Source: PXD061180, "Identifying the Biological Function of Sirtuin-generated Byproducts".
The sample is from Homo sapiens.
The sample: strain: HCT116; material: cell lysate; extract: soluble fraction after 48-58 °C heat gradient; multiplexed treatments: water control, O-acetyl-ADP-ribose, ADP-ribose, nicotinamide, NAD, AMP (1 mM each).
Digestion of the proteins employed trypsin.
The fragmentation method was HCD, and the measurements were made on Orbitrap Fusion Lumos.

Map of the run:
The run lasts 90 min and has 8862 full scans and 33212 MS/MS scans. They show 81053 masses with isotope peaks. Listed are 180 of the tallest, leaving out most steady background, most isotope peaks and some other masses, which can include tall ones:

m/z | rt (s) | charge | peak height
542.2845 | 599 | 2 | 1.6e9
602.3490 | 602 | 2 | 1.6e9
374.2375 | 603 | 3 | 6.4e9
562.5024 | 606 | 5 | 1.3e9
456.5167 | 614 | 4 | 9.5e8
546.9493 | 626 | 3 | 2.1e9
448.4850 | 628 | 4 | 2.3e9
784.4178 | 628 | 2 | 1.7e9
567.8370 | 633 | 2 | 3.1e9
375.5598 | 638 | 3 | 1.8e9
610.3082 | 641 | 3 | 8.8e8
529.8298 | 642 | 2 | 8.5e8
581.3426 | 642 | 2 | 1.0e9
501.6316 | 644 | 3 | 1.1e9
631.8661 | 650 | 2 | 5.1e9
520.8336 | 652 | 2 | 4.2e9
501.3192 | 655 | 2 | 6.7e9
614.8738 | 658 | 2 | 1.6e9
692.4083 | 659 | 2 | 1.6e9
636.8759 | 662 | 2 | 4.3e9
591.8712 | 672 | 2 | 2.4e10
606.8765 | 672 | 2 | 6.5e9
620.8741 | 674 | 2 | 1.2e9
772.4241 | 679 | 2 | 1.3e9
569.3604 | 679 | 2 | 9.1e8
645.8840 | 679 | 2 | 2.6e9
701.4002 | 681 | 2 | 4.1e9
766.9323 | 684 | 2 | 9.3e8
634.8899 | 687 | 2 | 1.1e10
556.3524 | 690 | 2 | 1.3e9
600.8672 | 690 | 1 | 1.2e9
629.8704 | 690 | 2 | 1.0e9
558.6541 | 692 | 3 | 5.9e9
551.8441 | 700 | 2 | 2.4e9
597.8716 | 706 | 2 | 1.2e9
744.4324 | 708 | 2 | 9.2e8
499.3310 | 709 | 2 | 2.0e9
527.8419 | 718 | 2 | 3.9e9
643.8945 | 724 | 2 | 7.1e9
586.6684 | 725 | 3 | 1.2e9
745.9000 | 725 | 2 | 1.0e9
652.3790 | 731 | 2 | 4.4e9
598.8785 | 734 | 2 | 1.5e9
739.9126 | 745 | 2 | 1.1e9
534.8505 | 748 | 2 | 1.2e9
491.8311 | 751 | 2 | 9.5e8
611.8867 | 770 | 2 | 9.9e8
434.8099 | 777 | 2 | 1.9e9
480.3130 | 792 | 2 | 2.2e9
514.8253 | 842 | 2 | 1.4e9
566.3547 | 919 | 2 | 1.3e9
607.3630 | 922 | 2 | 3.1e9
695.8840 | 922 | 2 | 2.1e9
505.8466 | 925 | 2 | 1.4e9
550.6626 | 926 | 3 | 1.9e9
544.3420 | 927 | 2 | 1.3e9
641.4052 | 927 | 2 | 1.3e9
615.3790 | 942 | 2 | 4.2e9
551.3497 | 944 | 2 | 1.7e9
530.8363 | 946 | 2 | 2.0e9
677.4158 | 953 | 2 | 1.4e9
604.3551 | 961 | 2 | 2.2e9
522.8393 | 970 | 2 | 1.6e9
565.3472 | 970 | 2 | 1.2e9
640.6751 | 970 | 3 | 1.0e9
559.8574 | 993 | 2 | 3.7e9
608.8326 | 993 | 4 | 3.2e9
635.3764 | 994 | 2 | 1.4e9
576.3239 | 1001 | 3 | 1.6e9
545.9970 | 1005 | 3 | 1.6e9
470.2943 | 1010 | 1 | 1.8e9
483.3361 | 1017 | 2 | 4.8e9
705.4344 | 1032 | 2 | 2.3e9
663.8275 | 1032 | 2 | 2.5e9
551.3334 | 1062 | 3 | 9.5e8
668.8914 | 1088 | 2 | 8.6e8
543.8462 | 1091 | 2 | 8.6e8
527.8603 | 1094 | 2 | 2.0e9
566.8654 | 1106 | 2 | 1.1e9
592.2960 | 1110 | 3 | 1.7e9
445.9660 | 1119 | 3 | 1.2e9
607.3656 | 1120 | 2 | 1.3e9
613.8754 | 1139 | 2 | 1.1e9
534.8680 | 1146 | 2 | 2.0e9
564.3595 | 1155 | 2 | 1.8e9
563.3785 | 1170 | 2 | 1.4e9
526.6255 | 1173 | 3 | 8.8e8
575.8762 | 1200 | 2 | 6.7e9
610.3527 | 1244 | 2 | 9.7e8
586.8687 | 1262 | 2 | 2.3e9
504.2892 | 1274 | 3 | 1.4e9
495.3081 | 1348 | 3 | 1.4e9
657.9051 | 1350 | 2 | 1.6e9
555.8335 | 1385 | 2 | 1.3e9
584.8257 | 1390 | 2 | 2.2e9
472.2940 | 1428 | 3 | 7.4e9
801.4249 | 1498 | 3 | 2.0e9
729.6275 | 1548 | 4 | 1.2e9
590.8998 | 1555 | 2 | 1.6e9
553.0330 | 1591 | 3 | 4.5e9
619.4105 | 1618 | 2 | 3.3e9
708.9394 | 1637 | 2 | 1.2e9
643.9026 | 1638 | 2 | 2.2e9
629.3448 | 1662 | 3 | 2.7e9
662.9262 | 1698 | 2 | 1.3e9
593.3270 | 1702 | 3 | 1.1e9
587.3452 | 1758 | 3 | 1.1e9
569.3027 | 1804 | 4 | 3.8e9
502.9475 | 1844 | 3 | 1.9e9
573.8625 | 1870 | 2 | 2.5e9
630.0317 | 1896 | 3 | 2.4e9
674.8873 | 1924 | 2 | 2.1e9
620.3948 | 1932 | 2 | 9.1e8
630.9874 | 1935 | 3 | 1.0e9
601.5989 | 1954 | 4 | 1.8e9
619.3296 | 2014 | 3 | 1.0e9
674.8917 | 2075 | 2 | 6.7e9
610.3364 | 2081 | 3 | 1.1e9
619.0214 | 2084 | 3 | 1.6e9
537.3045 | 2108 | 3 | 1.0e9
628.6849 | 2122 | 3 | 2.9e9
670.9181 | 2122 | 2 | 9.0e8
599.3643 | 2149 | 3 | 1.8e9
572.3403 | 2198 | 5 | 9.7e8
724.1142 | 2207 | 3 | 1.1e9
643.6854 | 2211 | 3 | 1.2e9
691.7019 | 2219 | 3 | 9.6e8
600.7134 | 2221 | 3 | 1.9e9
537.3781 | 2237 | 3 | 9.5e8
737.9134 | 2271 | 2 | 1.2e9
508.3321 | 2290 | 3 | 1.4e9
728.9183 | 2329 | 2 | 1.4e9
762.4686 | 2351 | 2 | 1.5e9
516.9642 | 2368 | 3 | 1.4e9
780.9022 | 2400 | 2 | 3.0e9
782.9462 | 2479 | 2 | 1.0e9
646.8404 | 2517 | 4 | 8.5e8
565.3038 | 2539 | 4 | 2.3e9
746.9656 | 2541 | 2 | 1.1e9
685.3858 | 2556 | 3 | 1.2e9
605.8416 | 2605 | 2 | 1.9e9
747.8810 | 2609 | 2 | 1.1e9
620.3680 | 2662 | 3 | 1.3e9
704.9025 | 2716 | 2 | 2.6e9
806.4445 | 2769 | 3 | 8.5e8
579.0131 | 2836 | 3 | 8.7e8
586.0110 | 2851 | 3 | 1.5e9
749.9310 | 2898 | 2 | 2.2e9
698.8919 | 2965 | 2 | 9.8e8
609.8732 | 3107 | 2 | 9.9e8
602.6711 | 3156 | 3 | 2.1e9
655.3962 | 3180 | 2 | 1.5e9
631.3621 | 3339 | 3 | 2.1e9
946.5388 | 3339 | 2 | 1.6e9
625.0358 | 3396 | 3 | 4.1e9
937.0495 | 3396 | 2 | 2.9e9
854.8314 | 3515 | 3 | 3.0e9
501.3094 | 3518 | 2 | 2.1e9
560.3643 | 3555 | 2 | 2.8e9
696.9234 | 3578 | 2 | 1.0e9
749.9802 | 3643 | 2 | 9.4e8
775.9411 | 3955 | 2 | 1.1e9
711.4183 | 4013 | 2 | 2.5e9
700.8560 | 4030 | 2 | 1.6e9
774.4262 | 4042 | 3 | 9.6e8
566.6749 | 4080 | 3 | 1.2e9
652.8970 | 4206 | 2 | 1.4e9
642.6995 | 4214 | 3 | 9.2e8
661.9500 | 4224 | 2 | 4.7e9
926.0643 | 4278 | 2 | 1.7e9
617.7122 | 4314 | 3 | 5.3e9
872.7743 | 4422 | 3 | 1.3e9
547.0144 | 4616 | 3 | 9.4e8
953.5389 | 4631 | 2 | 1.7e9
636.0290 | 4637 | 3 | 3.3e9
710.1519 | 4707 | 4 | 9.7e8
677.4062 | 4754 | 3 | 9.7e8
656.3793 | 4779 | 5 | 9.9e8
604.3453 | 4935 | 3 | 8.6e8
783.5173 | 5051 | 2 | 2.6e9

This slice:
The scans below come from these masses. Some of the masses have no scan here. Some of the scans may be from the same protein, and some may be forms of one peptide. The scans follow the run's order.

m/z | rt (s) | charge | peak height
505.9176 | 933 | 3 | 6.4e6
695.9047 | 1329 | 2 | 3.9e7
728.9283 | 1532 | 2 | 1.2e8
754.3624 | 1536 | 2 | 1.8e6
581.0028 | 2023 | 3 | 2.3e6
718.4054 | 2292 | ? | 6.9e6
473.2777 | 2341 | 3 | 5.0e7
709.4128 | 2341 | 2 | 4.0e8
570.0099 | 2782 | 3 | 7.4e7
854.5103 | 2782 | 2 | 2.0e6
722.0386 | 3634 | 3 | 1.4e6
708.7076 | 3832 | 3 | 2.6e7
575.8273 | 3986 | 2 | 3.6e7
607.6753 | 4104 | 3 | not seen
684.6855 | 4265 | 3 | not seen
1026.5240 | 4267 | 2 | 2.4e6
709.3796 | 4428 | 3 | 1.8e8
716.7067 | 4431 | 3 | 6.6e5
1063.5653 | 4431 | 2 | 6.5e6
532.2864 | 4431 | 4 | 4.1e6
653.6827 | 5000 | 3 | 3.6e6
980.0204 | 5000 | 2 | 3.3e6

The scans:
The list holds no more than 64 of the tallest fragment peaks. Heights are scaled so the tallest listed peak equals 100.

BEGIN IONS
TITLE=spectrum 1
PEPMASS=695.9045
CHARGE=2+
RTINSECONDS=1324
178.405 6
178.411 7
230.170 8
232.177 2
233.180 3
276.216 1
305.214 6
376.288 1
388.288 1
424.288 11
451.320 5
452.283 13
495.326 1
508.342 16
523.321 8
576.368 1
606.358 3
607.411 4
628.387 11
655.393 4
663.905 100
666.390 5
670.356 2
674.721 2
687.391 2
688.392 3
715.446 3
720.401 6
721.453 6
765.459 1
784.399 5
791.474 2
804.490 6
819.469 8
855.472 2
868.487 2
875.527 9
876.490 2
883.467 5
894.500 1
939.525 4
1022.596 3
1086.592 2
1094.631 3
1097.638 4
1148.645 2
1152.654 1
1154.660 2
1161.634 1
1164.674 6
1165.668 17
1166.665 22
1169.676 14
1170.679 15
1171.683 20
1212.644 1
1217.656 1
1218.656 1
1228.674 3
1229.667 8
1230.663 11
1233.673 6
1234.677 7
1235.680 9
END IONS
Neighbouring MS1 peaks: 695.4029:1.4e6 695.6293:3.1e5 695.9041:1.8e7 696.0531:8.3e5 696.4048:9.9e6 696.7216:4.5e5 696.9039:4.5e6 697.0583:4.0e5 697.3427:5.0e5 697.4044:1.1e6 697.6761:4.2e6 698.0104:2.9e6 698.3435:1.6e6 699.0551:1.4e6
Peak annotations:
451.320: y1
508.342: y2
607.411: y3
721.453: y4
868.487: y5
939.525: y6
452.283: b1
523.321: b2
670.356: b3
784.399: b4
883.467: b5
804.490: y5-CH4SO
875.527: y6-CH4SO
606.358: b3-CH4SO
720.401: b4-CH4SO
819.469: b5-CH4SO
876.490: b6-CH4SO
424.288: a1
495.326: a2
855.472: a5
663.905: parent-CH4SO++
687.391: parent-NH3++
305.214: intact tag
Call: [TMTpro]-FAM[Oxidation]NVGK[TMTpro] [confident, 99%]
From: Pyruvate kinase PKM (PKM, P14618)

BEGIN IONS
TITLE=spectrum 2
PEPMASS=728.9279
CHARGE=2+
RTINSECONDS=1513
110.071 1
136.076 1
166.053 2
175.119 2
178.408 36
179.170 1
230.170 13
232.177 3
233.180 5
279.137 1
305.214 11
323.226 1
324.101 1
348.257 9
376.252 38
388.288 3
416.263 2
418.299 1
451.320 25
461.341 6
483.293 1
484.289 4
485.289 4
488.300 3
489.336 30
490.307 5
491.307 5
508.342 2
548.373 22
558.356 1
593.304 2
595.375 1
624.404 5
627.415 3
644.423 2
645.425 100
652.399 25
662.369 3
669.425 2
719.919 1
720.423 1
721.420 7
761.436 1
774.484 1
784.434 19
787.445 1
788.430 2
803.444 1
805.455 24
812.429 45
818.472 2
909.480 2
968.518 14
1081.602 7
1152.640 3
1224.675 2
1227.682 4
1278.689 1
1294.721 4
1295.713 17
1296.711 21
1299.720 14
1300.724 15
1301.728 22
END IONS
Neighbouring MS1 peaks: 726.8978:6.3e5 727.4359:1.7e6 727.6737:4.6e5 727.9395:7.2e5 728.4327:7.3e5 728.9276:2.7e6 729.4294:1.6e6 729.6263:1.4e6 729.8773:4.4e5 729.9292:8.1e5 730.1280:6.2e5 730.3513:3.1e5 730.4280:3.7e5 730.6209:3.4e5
Peak annotations:
451.320: y1
548.373: y2
645.425: y3
805.455: y4
968.518: y5
1081.602: y6
376.252: b1
489.336: b2
652.399: b3
812.429: b4
909.480: b5
627.415: y3-H2O
787.445: y4-H2O
788.430: y4-NH3
348.257: a1
461.341: a2
624.404: a3
784.434: a4
719.919: parent-H2O++
324.101: YC[Carbamidomethyl] internal
136.076: Imm-Y
305.214: intact tag
720.423: parent-H2O++ iso1
Call: [TMTpro]-AIYC[Carbamidomethyl]PPK[TMTpro] [confident, 99%]
From: 26S proteasome non-ATPase regulatory subunit 11 (PSMD11, O00231)

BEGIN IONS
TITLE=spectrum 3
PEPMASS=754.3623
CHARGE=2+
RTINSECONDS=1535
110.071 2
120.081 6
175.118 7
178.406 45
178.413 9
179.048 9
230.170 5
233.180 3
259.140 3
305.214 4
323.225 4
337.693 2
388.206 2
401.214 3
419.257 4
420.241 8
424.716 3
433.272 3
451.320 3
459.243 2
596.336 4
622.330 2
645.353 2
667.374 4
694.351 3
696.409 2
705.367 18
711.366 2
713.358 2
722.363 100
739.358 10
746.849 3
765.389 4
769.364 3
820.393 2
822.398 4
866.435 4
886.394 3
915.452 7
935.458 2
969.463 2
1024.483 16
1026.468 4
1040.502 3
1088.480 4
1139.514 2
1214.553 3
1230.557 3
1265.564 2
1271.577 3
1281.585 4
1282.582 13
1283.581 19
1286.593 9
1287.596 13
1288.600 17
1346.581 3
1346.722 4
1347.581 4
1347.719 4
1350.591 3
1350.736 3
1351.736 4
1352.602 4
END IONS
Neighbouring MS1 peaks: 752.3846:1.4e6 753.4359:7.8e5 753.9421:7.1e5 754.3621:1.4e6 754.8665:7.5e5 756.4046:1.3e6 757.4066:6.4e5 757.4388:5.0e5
Peak annotations:
175.118: y1
622.330: y5
769.364: y6
1088.480: y9
420.241: b1
739.358: b4
886.394: b5
259.140: y2-NH3
705.367: y6-CH4SO
820.393: y7-CH4SO
1024.483: y9-CH4SO
822.398: b5-CH4SO
969.463: b6-CH4SO
1040.502: b7-CH4SO
1214.553: b8-H2O
596.336: a3
711.366: a4
722.363: parent-CH4SO++
120.081: Imm-F
305.214: intact tag
Call: [TMTpro]-DGFDM[Oxidation]FAQTR [fairly confident, 90%]
From: TOM1-like protein 2 (TOM1L2, Q6ZVM7)

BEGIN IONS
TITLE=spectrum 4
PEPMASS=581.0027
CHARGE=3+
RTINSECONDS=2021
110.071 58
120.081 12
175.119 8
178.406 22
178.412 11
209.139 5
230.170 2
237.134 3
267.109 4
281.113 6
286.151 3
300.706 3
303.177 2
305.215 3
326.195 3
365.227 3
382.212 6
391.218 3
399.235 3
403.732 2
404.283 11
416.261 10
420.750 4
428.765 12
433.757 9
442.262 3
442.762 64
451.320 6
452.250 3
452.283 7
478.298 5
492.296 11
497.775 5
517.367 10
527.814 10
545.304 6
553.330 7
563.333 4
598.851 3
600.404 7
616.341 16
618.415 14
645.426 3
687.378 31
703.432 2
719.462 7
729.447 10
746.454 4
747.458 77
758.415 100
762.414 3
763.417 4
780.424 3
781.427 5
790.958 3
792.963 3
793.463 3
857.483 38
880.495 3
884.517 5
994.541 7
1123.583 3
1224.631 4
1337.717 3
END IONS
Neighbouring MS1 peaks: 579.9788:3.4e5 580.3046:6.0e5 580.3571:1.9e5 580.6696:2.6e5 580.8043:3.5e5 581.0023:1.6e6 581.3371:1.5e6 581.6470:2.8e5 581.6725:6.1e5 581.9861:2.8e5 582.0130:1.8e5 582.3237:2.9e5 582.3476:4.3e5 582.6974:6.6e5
Peak annotations:
175.119: y1
303.177: y3
416.261: y4
545.304: y5
616.341: y6
687.378: y7
758.415: y8
857.483: y9
994.541: y10
497.775: y10++
1123.583: y11
1224.631: y12
1337.717: y13
404.283: b1
517.367: b2
618.415: b3
747.458: b4
884.517: b5
442.762: b5++
492.296: b6++
527.814: b7++
563.333: b8++
598.851: b9++
286.151: y3-NH3
399.235: y4-NH3
600.404: b3-H2O
729.447: b4-H2O
433.757: b5-H2O++
719.462: a4
209.139: HV-CO internal
237.134: HV internal
267.109: EH internal
110.071: Imm-H
305.215: intact tag
Call: [TMTpro]-VLTEHVAAAELGAR [confident, 99%]
From: 5-hydroxymethyl-dUMP N-hydrolase (DNPH1, O43598)

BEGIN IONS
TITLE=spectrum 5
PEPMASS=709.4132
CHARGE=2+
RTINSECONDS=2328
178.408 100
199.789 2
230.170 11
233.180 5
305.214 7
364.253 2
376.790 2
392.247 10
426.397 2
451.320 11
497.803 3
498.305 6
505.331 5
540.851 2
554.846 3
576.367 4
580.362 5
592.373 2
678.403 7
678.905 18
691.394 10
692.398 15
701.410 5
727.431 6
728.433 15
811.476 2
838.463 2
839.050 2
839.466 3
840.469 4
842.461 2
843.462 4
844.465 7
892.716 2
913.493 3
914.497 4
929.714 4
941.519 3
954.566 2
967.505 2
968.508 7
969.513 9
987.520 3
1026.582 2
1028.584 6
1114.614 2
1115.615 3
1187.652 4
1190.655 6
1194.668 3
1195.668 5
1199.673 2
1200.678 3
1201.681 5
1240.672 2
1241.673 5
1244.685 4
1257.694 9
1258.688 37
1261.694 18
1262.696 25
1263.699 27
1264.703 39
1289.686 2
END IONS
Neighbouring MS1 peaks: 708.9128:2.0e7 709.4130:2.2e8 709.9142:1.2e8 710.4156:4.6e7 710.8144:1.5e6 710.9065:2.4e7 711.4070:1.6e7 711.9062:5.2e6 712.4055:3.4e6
Peak annotations:
451.320: y1
580.362: y2
727.431: y3
842.461: y4
913.493: y5
1026.582: y6
392.247: b1
505.331: b2
576.367: b3
691.394: b4
838.463: b5
967.505: b6
364.253: a1
305.214: intact tag
Call: [TMTpro]-SLADFEK[TMTpro] [fairly confident, 90%]
From: 26S proteasome non-ATPase regulatory subunit 11 (PSMD11, O00231)

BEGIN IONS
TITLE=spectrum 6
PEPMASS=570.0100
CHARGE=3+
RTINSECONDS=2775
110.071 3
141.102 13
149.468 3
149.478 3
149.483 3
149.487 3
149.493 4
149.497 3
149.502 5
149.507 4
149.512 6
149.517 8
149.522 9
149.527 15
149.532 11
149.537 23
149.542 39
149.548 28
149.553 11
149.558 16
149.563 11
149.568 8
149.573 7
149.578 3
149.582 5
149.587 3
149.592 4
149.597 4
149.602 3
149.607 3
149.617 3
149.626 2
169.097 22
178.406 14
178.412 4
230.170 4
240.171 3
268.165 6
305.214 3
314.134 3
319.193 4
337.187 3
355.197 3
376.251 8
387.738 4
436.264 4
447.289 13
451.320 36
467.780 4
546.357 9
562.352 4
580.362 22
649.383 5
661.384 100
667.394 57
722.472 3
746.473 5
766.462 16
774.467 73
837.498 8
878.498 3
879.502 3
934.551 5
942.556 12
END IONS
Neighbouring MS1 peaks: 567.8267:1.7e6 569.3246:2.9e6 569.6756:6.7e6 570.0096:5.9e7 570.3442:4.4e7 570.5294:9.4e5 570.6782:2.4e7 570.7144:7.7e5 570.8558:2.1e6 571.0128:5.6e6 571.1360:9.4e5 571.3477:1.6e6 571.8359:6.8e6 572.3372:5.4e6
Peak annotations:
451.320: y1
580.362: y2
667.394: y3
766.462: y4
837.498: y5
934.551: y6
467.780: y6++
376.251: b1
447.289: b2
546.357: b3
661.384: b4
774.467: b5
942.556: b7
562.352: y2-H2O
649.383: y3-H2O
746.473: a5
141.102: PA-CO internal
169.097: PA internal
268.165: PAV internal
355.197: PAVS internal
305.214: intact tag
Call: [TMTpro]-AAVDLPAVSEK[TMTpro] [confident, 99%]
From: Pyruvate kinase PKM (PKM, P14618)

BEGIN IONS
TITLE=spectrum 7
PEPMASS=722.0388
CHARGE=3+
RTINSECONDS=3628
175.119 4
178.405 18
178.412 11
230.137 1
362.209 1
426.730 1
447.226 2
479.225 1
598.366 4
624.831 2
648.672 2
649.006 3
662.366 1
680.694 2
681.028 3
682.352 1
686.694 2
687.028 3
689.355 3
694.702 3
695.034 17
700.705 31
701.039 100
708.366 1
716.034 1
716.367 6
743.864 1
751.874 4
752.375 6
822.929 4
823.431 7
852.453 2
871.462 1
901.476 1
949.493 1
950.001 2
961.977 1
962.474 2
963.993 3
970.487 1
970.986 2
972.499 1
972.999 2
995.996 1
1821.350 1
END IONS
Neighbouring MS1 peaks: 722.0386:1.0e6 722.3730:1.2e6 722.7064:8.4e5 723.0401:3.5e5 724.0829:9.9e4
Peak annotations:
175.119: y1
662.366: y6
479.225: y9++
362.209: b3++
852.453: b4
426.730: b4++
751.874: b10++
598.366: y6-CH4SO
447.226: y9-CH4SO++
700.705: parent-CH4SO+++
716.034: parent-H2O+++
716.367: parent-NH3+++
752.375: b10++ iso1
Call: [TMTpro]-RFDEILEASDGIM[Oxidation]VAR plus a sodium ion in place of a proton (+21.982 Da), site not determined [tentative, 40%]
From: Pyruvate kinase PKM (PKM, P14618), if the peptide is right

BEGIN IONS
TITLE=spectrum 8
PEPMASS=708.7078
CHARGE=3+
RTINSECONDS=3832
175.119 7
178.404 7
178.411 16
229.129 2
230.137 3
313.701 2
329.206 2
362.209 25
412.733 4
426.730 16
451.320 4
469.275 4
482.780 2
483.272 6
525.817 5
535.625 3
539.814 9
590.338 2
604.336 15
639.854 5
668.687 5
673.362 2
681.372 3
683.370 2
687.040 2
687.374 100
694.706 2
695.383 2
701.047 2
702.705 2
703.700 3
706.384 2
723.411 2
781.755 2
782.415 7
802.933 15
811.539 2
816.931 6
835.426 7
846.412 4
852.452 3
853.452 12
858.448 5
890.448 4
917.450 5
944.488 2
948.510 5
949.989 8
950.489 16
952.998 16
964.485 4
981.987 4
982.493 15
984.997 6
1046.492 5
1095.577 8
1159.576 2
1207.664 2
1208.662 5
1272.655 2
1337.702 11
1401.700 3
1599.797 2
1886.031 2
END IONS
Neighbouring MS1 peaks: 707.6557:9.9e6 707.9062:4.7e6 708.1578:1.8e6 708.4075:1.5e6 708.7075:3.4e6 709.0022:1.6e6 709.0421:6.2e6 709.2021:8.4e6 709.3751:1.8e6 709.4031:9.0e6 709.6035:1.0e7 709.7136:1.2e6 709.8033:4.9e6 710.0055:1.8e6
Peak annotations:
175.119: y1
846.412: y8
917.450: y9
1046.492: y10
1159.576: y11
1272.655: y12
1401.700: y13
723.411: b3
362.209: b3++
852.452: b4
426.730: b4++
483.272: b5++
539.814: b6++
1207.664: b7
604.336: b7++
639.854: b8++
683.370: b9++
816.931: b12++
890.448: b13++
229.129: y2-NH3
695.383: y7-CH4SO
782.415: y8-CH4SO
853.452: y9-CH4SO
982.493: y10-CH4SO
1095.577: y11-CH4SO
1208.662: y12-CH4SO
1337.702: y13-CH4SO
1599.797: y15-CH4SO
706.384: b3-NH3
835.426: b4-NH3
948.510: b5-NH3
687.374: parent-CH4SO+++
702.705: parent-H2O+++
Call: [TMTpro]-RFDEILEASD[Dehydrated]GIM[Oxidation]VAR [leaning, 80%]; [TMTpro]-RFDEILEAS[Dehydrated]DGIM[Oxidation]VAR [doubtful, 5%]
Positional isomers that this scan does not fully resolve.
From: Pyruvate kinase PKM (PKM, P14618)

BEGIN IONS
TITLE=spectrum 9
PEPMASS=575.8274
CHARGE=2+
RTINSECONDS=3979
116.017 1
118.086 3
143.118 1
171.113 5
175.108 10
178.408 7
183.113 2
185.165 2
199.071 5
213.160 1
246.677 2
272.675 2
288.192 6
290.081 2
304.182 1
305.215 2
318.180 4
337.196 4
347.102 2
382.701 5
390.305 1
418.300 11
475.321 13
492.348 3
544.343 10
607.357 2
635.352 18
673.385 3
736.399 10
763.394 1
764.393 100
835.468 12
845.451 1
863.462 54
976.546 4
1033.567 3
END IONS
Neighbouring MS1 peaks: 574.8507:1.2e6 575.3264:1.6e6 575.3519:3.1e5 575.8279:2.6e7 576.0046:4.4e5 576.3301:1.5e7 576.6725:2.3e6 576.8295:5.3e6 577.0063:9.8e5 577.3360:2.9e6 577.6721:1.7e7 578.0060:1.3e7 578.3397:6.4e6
Peak annotations:
118.086: y1
175.108: y2
288.192: y3
418.300: b1
475.321: b2
635.352: b3
764.393: b4
863.462: b5
976.546: b6
1033.567: b7
845.451: b5-H2O
390.305: a1
607.357: a3
736.399: a4
835.468: a5
143.118: LG-CO internal
171.113: LG internal
185.165: VL-CO internal
213.160: VL internal
290.081: C[Carbamidomethyl]E internal
347.102: GC[Carbamidomethyl]E internal
305.215: intact tag
Call: [TMTpro]-LGC[Carbamidomethyl]EVLGV [confident, 99%]
From: Peroxiredoxin-2 (PRDX2, P32119)

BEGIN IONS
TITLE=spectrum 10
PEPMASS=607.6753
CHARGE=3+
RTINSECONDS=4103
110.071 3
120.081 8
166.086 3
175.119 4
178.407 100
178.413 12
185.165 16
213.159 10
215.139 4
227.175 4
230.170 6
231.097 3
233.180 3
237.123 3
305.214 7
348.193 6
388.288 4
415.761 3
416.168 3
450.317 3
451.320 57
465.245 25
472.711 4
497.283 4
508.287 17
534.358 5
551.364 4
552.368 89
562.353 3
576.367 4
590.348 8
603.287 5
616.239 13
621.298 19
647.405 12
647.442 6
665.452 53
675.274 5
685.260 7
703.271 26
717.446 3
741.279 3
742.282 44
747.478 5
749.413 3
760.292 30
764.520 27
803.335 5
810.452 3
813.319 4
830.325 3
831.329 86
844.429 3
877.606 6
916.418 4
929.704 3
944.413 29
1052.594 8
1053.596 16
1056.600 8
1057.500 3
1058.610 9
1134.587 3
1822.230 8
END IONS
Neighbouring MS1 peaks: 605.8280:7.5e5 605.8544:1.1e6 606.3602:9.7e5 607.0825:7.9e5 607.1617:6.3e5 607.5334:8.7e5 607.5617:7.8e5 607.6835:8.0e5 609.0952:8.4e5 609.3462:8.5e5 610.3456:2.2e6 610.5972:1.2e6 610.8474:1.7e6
Peak annotations:
451.320: y1
552.368: y2
665.452: y3
764.520: y4
877.606: y5
465.245: b1
616.239: b2
703.271: b3
760.292: b4
831.329: b5
944.413: b6
1057.500: b7
534.358: y2-H2O
647.442: y3-H2O
551.364: y8-NH3++
685.260: b3-H2O
742.282: b4-H2O
813.319: b5-H2O
675.274: a3
803.335: a5
916.418: a6
185.165: IV-CO internal
213.159: IV internal
215.139: LT internal
227.175: II internal
305.214: intact tag
Call: [TMTpro]-C[Carbamidomethyl]C[Trioxidation]SGAIIVLTK[TMTpro] [fairly confident, 90%]
From: Pyruvate kinase PKM (PKM, P14618)

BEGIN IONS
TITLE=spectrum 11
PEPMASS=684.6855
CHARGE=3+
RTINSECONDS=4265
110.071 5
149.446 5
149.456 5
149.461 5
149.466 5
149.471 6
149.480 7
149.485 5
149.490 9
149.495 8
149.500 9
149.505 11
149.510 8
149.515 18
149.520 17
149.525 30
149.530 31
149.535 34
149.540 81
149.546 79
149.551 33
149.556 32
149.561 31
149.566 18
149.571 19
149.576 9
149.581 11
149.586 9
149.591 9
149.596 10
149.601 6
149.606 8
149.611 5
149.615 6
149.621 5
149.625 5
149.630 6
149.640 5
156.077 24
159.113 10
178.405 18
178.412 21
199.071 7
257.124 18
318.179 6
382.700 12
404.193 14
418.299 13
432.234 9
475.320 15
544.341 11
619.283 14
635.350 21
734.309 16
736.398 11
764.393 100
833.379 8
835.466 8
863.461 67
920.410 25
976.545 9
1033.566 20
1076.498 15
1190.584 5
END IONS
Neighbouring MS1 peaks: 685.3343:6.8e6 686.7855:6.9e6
Relative to scan 9, this peptide measures about 901.39 Da heavier. The peaks in common include that scan's b1, b2, b3, b4, b5, b6 and b7. Shifted by that mass: that scan's y2 to 1076.498 (y10 here).
Peak annotations:
156.077: y1
257.124: y2
404.193: y3
619.283: y5
734.309: y6
833.379: y7
920.410: y8
1076.498: y10
418.299: b1
475.320: b2
635.350: b3
764.393: b4
863.461: b5
976.545: b6
1033.566: b7
736.398: a4
835.466: a5
110.071: Imm-H
Call: [TMTpro]-LGC[Carbamidomethyl]EVLGVSVDSQFTH [confident, 99%]
From: Peroxiredoxin-2 (PRDX2, P32119)

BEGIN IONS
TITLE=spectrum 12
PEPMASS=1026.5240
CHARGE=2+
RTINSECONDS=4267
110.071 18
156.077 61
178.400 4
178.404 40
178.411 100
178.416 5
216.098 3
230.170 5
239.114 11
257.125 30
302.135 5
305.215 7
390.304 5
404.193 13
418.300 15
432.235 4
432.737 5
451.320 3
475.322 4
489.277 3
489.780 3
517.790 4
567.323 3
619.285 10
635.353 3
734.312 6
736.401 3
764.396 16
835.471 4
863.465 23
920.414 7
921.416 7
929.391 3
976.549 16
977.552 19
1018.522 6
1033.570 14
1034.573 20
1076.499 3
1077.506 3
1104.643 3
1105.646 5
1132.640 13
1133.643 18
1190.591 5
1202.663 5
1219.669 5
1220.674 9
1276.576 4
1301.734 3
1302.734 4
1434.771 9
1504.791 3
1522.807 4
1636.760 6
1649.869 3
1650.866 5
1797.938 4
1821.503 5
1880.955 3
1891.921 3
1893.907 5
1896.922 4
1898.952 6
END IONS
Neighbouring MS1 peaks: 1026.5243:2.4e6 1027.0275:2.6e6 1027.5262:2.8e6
The same neutral mass as scan 11, at another charge and at about the same time. The peaks in common include that scan's b7, y1, y2, y3, y5, y6, y8 and y10.
Peak annotations:
156.077: y1
257.125: y2
404.193: y3
619.285: y5
734.312: y6
920.414: y8
1076.499: y10
418.300: b1
475.322: b2
635.353: b3
764.396: b4
863.465: b5
976.549: b6
1033.570: b7
1132.640: b8
1219.669: b9
239.114: y2-H2O
390.304: a1
736.401: a4
835.471: a5
1104.643: a8
216.098: SQ internal
302.135: SVD internal
110.071: Imm-H
305.215: intact tag
921.416: y8 iso1
977.552: b6 iso1
1077.506: y10 iso1
1133.643: b8 iso1
Call: [TMTpro]-LGC[Carbamidomethyl]EVLGVSVDSQFTH [confident, 99%]
From: Peroxiredoxin-2 (PRDX2, P32119)

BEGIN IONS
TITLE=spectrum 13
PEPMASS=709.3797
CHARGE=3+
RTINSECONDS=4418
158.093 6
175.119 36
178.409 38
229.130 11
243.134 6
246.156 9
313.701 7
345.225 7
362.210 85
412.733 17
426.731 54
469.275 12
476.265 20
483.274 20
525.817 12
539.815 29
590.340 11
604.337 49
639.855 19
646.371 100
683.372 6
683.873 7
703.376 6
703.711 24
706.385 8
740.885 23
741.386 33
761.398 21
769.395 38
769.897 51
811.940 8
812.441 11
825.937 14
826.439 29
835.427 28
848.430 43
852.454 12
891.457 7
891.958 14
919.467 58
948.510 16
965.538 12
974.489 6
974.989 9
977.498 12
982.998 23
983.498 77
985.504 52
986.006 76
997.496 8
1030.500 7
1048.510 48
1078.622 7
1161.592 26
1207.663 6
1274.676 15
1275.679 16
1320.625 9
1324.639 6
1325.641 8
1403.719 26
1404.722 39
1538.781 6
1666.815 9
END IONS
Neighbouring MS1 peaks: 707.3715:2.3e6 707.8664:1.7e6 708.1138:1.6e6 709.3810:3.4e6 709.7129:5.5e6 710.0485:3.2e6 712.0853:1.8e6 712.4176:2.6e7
Peak annotations:
175.119: y1
246.156: y2
345.225: y3
476.265: y4
646.371: y6
761.398: y7
848.430: y8
919.467: y9
1048.510: y10
1161.592: y11
1274.676: y12
1403.719: y13
362.210: b3++
852.454: b4
426.731: b4++
965.538: b5
483.274: b5++
1078.622: b6
539.815: b6++
1207.663: b7
604.337: b7++
639.855: b8++
683.372: b9++
740.885: b10++
769.395: b11++
825.937: b12++
891.457: b13++
158.093: y1-NH3
229.130: y2-NH3
1030.500: y10-H2O
706.385: b3-NH3
835.427: b4-NH3
948.510: b5-NH3
703.376: parent-H2O+++
703.711: parent-NH3+++
243.134: EI internal
683.873: b9++ iso1
741.386: b10++ iso1
769.897: b11++ iso1
891.958: b13++ iso1
1275.679: y12 iso1
1404.722: y13 iso1
Call: [TMTpro]-RFDEILEASDGIMVAR [confident, 99%]
From: Pyruvate kinase PKM (PKM, P14618)

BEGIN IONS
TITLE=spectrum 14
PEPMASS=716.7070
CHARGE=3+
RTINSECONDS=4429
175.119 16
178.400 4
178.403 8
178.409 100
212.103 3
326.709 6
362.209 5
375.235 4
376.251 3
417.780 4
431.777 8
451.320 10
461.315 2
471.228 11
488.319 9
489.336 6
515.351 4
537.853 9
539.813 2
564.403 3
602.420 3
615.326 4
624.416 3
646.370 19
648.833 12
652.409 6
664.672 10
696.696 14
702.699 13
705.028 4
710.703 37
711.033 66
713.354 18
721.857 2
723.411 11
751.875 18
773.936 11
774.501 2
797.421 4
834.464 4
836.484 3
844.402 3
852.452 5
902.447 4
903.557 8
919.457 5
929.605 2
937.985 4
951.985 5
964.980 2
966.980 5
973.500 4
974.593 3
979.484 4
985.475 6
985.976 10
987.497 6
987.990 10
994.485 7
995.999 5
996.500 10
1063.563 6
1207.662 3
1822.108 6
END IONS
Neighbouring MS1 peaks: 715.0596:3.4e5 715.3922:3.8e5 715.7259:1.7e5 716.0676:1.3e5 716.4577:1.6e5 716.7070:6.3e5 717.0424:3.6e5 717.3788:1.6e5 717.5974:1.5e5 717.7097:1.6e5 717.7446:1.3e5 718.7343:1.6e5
Compared with scan 13, this peptide measures about 21.98 Da heavier. The peaks in common include scan 13's b3++, b4, b6++, b7, y1 and y6. Moved by the same mass, divided by the ion's charge: scan 13's b10++ to 751.875, b13++ to 902.447.
Peak annotations:
175.119: y1
646.370: y6
471.228: y9++
648.833: y12++
713.354: y13++
844.402: y15++
461.315: b1
723.411: b3
362.209: b3++
852.452: b4
539.813: b6++
1207.662: b7
751.875: b10++
902.447: b13++
951.985: b14++
987.497: b15++
710.703: parent-H2O+++
711.033: parent-NH3+++
987.990: b15++ iso1
Call: [TMTpro]-RFDEILEASDGIMVAR with a sodium ion in place of a proton (+21.982 Da) (unlocalised) [fairly confident, 90%]
From: Pyruvate kinase PKM (PKM, P14618)

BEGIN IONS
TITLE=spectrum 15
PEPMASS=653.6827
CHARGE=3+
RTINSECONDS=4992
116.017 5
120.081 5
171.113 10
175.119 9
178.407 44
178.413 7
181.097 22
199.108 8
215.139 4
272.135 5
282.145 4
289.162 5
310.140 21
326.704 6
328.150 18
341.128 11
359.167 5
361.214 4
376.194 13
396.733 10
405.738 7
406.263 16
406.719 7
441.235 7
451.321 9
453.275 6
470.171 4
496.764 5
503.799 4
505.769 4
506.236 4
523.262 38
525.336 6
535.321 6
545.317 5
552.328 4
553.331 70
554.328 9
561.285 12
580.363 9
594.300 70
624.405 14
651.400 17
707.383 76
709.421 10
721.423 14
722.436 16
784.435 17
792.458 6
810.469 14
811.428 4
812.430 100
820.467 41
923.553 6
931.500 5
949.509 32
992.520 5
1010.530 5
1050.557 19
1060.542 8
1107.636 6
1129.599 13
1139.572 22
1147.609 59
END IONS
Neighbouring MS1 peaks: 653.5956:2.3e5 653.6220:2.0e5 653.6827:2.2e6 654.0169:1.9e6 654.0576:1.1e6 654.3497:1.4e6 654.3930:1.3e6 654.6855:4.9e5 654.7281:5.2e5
Peak annotations:
175.119: y1
289.162: y2
376.194: y3
523.262: y4
594.300: y5
707.383: y6
820.467: y7
949.509: y8
1050.557: y9
1147.609: y10
406.263: b1
553.331: b2
812.430: b4
1010.530: b6
1139.572: b7
272.135: y2-NH3
359.167: y3-NH3
506.236: y4-NH3
931.500: y8-H2O
1129.599: y10-H2O
535.321: b2-H2O
992.520: b6-H2O
525.336: a2
624.405: a3
784.435: a4
171.113: PT-CO internal
181.097: PT-H2O internal
199.108: PT internal
310.140: PTE-H2O internal
328.150: PTE internal
441.235: PTEI internal
120.081: Imm-F
Call: [TMTpro]-TFVC[Carbamidomethyl]PTEIIAFSNR [confident, 99%]
From: Peroxiredoxin-2 (PRDX2, P32119)

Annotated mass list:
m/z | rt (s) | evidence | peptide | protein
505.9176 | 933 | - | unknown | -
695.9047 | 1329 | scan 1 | [TMTpro]-FAM[Oxidation]NVGK[TMTpro] | PKM
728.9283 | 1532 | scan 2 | [TMTpro]-AIYC[Carbamidomethyl]PPK[TMTpro] | PSMD11
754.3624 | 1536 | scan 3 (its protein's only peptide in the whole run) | [TMTpro]-DGFDM[Oxidation]FAQTR | TOM1L2 (rests on one peptide)
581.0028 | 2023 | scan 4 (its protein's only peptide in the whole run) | [TMTpro]-VLTEHVAAAELGAR | DNPH1 (rests on one peptide)
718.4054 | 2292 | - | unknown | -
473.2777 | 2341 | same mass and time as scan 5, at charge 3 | [TMTpro]-SLADFEK[TMTpro] | PSMD11
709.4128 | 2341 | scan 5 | [TMTpro]-SLADFEK[TMTpro] | PSMD11
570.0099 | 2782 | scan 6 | [TMTpro]-AAVDLPAVSEK[TMTpro] | PKM
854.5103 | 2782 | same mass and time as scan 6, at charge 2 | [TMTpro]-AAVDLPAVSEK[TMTpro] | PKM
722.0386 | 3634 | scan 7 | [TMTpro]-RFDEILEASDGIM[Oxidation]VAR + a sodium ion in place of a proton (+21.982 Da) (site open) (only a guess) | PKM, if the peptide is right
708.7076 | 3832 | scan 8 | [TMTpro]-RFDEILEASD[Dehydrated]GIM[Oxidation]VAR (site uncertain) | PKM
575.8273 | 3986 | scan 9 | [TMTpro]-LGC[Carbamidomethyl]EVLGV | PRDX2
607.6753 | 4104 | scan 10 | [TMTpro]-C[Carbamidomethyl]C[Trioxidation]SGAIIVLTK[TMTpro] | PKM
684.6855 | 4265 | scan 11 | [TMTpro]-LGC[Carbamidomethyl]EVLGVSVDSQFTH | PRDX2
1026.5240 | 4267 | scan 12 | [TMTpro]-LGC[Carbamidomethyl]EVLGVSVDSQFTH | PRDX2
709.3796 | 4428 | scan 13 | [TMTpro]-RFDEILEASDGIMVAR | PKM
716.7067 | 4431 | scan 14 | [TMTpro]-RFDEILEASDGIMVAR + a sodium ion in place of a proton (+21.982 Da) (site open) | PKM
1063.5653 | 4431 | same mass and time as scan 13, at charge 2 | [TMTpro]-RFDEILEASDGIMVAR | PKM
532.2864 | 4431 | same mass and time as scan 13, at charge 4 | [TMTpro]-RFDEILEASDGIMVAR | PKM
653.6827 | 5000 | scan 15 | [TMTpro]-TFVC[Carbamidomethyl]PTEIIAFSNR | PRDX2
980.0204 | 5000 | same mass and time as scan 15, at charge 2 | [TMTpro]-TFVC[Carbamidomethyl]PTEIIAFSNR | PRDX2

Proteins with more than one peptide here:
- Scans 1, 6, 8, 10, 13 and 14: 4 peptides of Pyruvate kinase PKM (PKM, P14618). These scans cover residues 214-224, 279-294, 423-433 and 492-498 of its 531 residues. Scan 7 may belong here too.
- Scans 2 and 5: 2 peptides of 26S proteasome non-ATPase regulatory subunit 11 (PSMD11, O00231). These scans cover residues 199-205 and 298-304 of its 422 residues.
- Scans 9, 11, 12 and 15: 3 peptides of Peroxiredoxin-2 (PRDX2, P32119). These scans cover residues 48-61 and 68-83 of its 198 residues.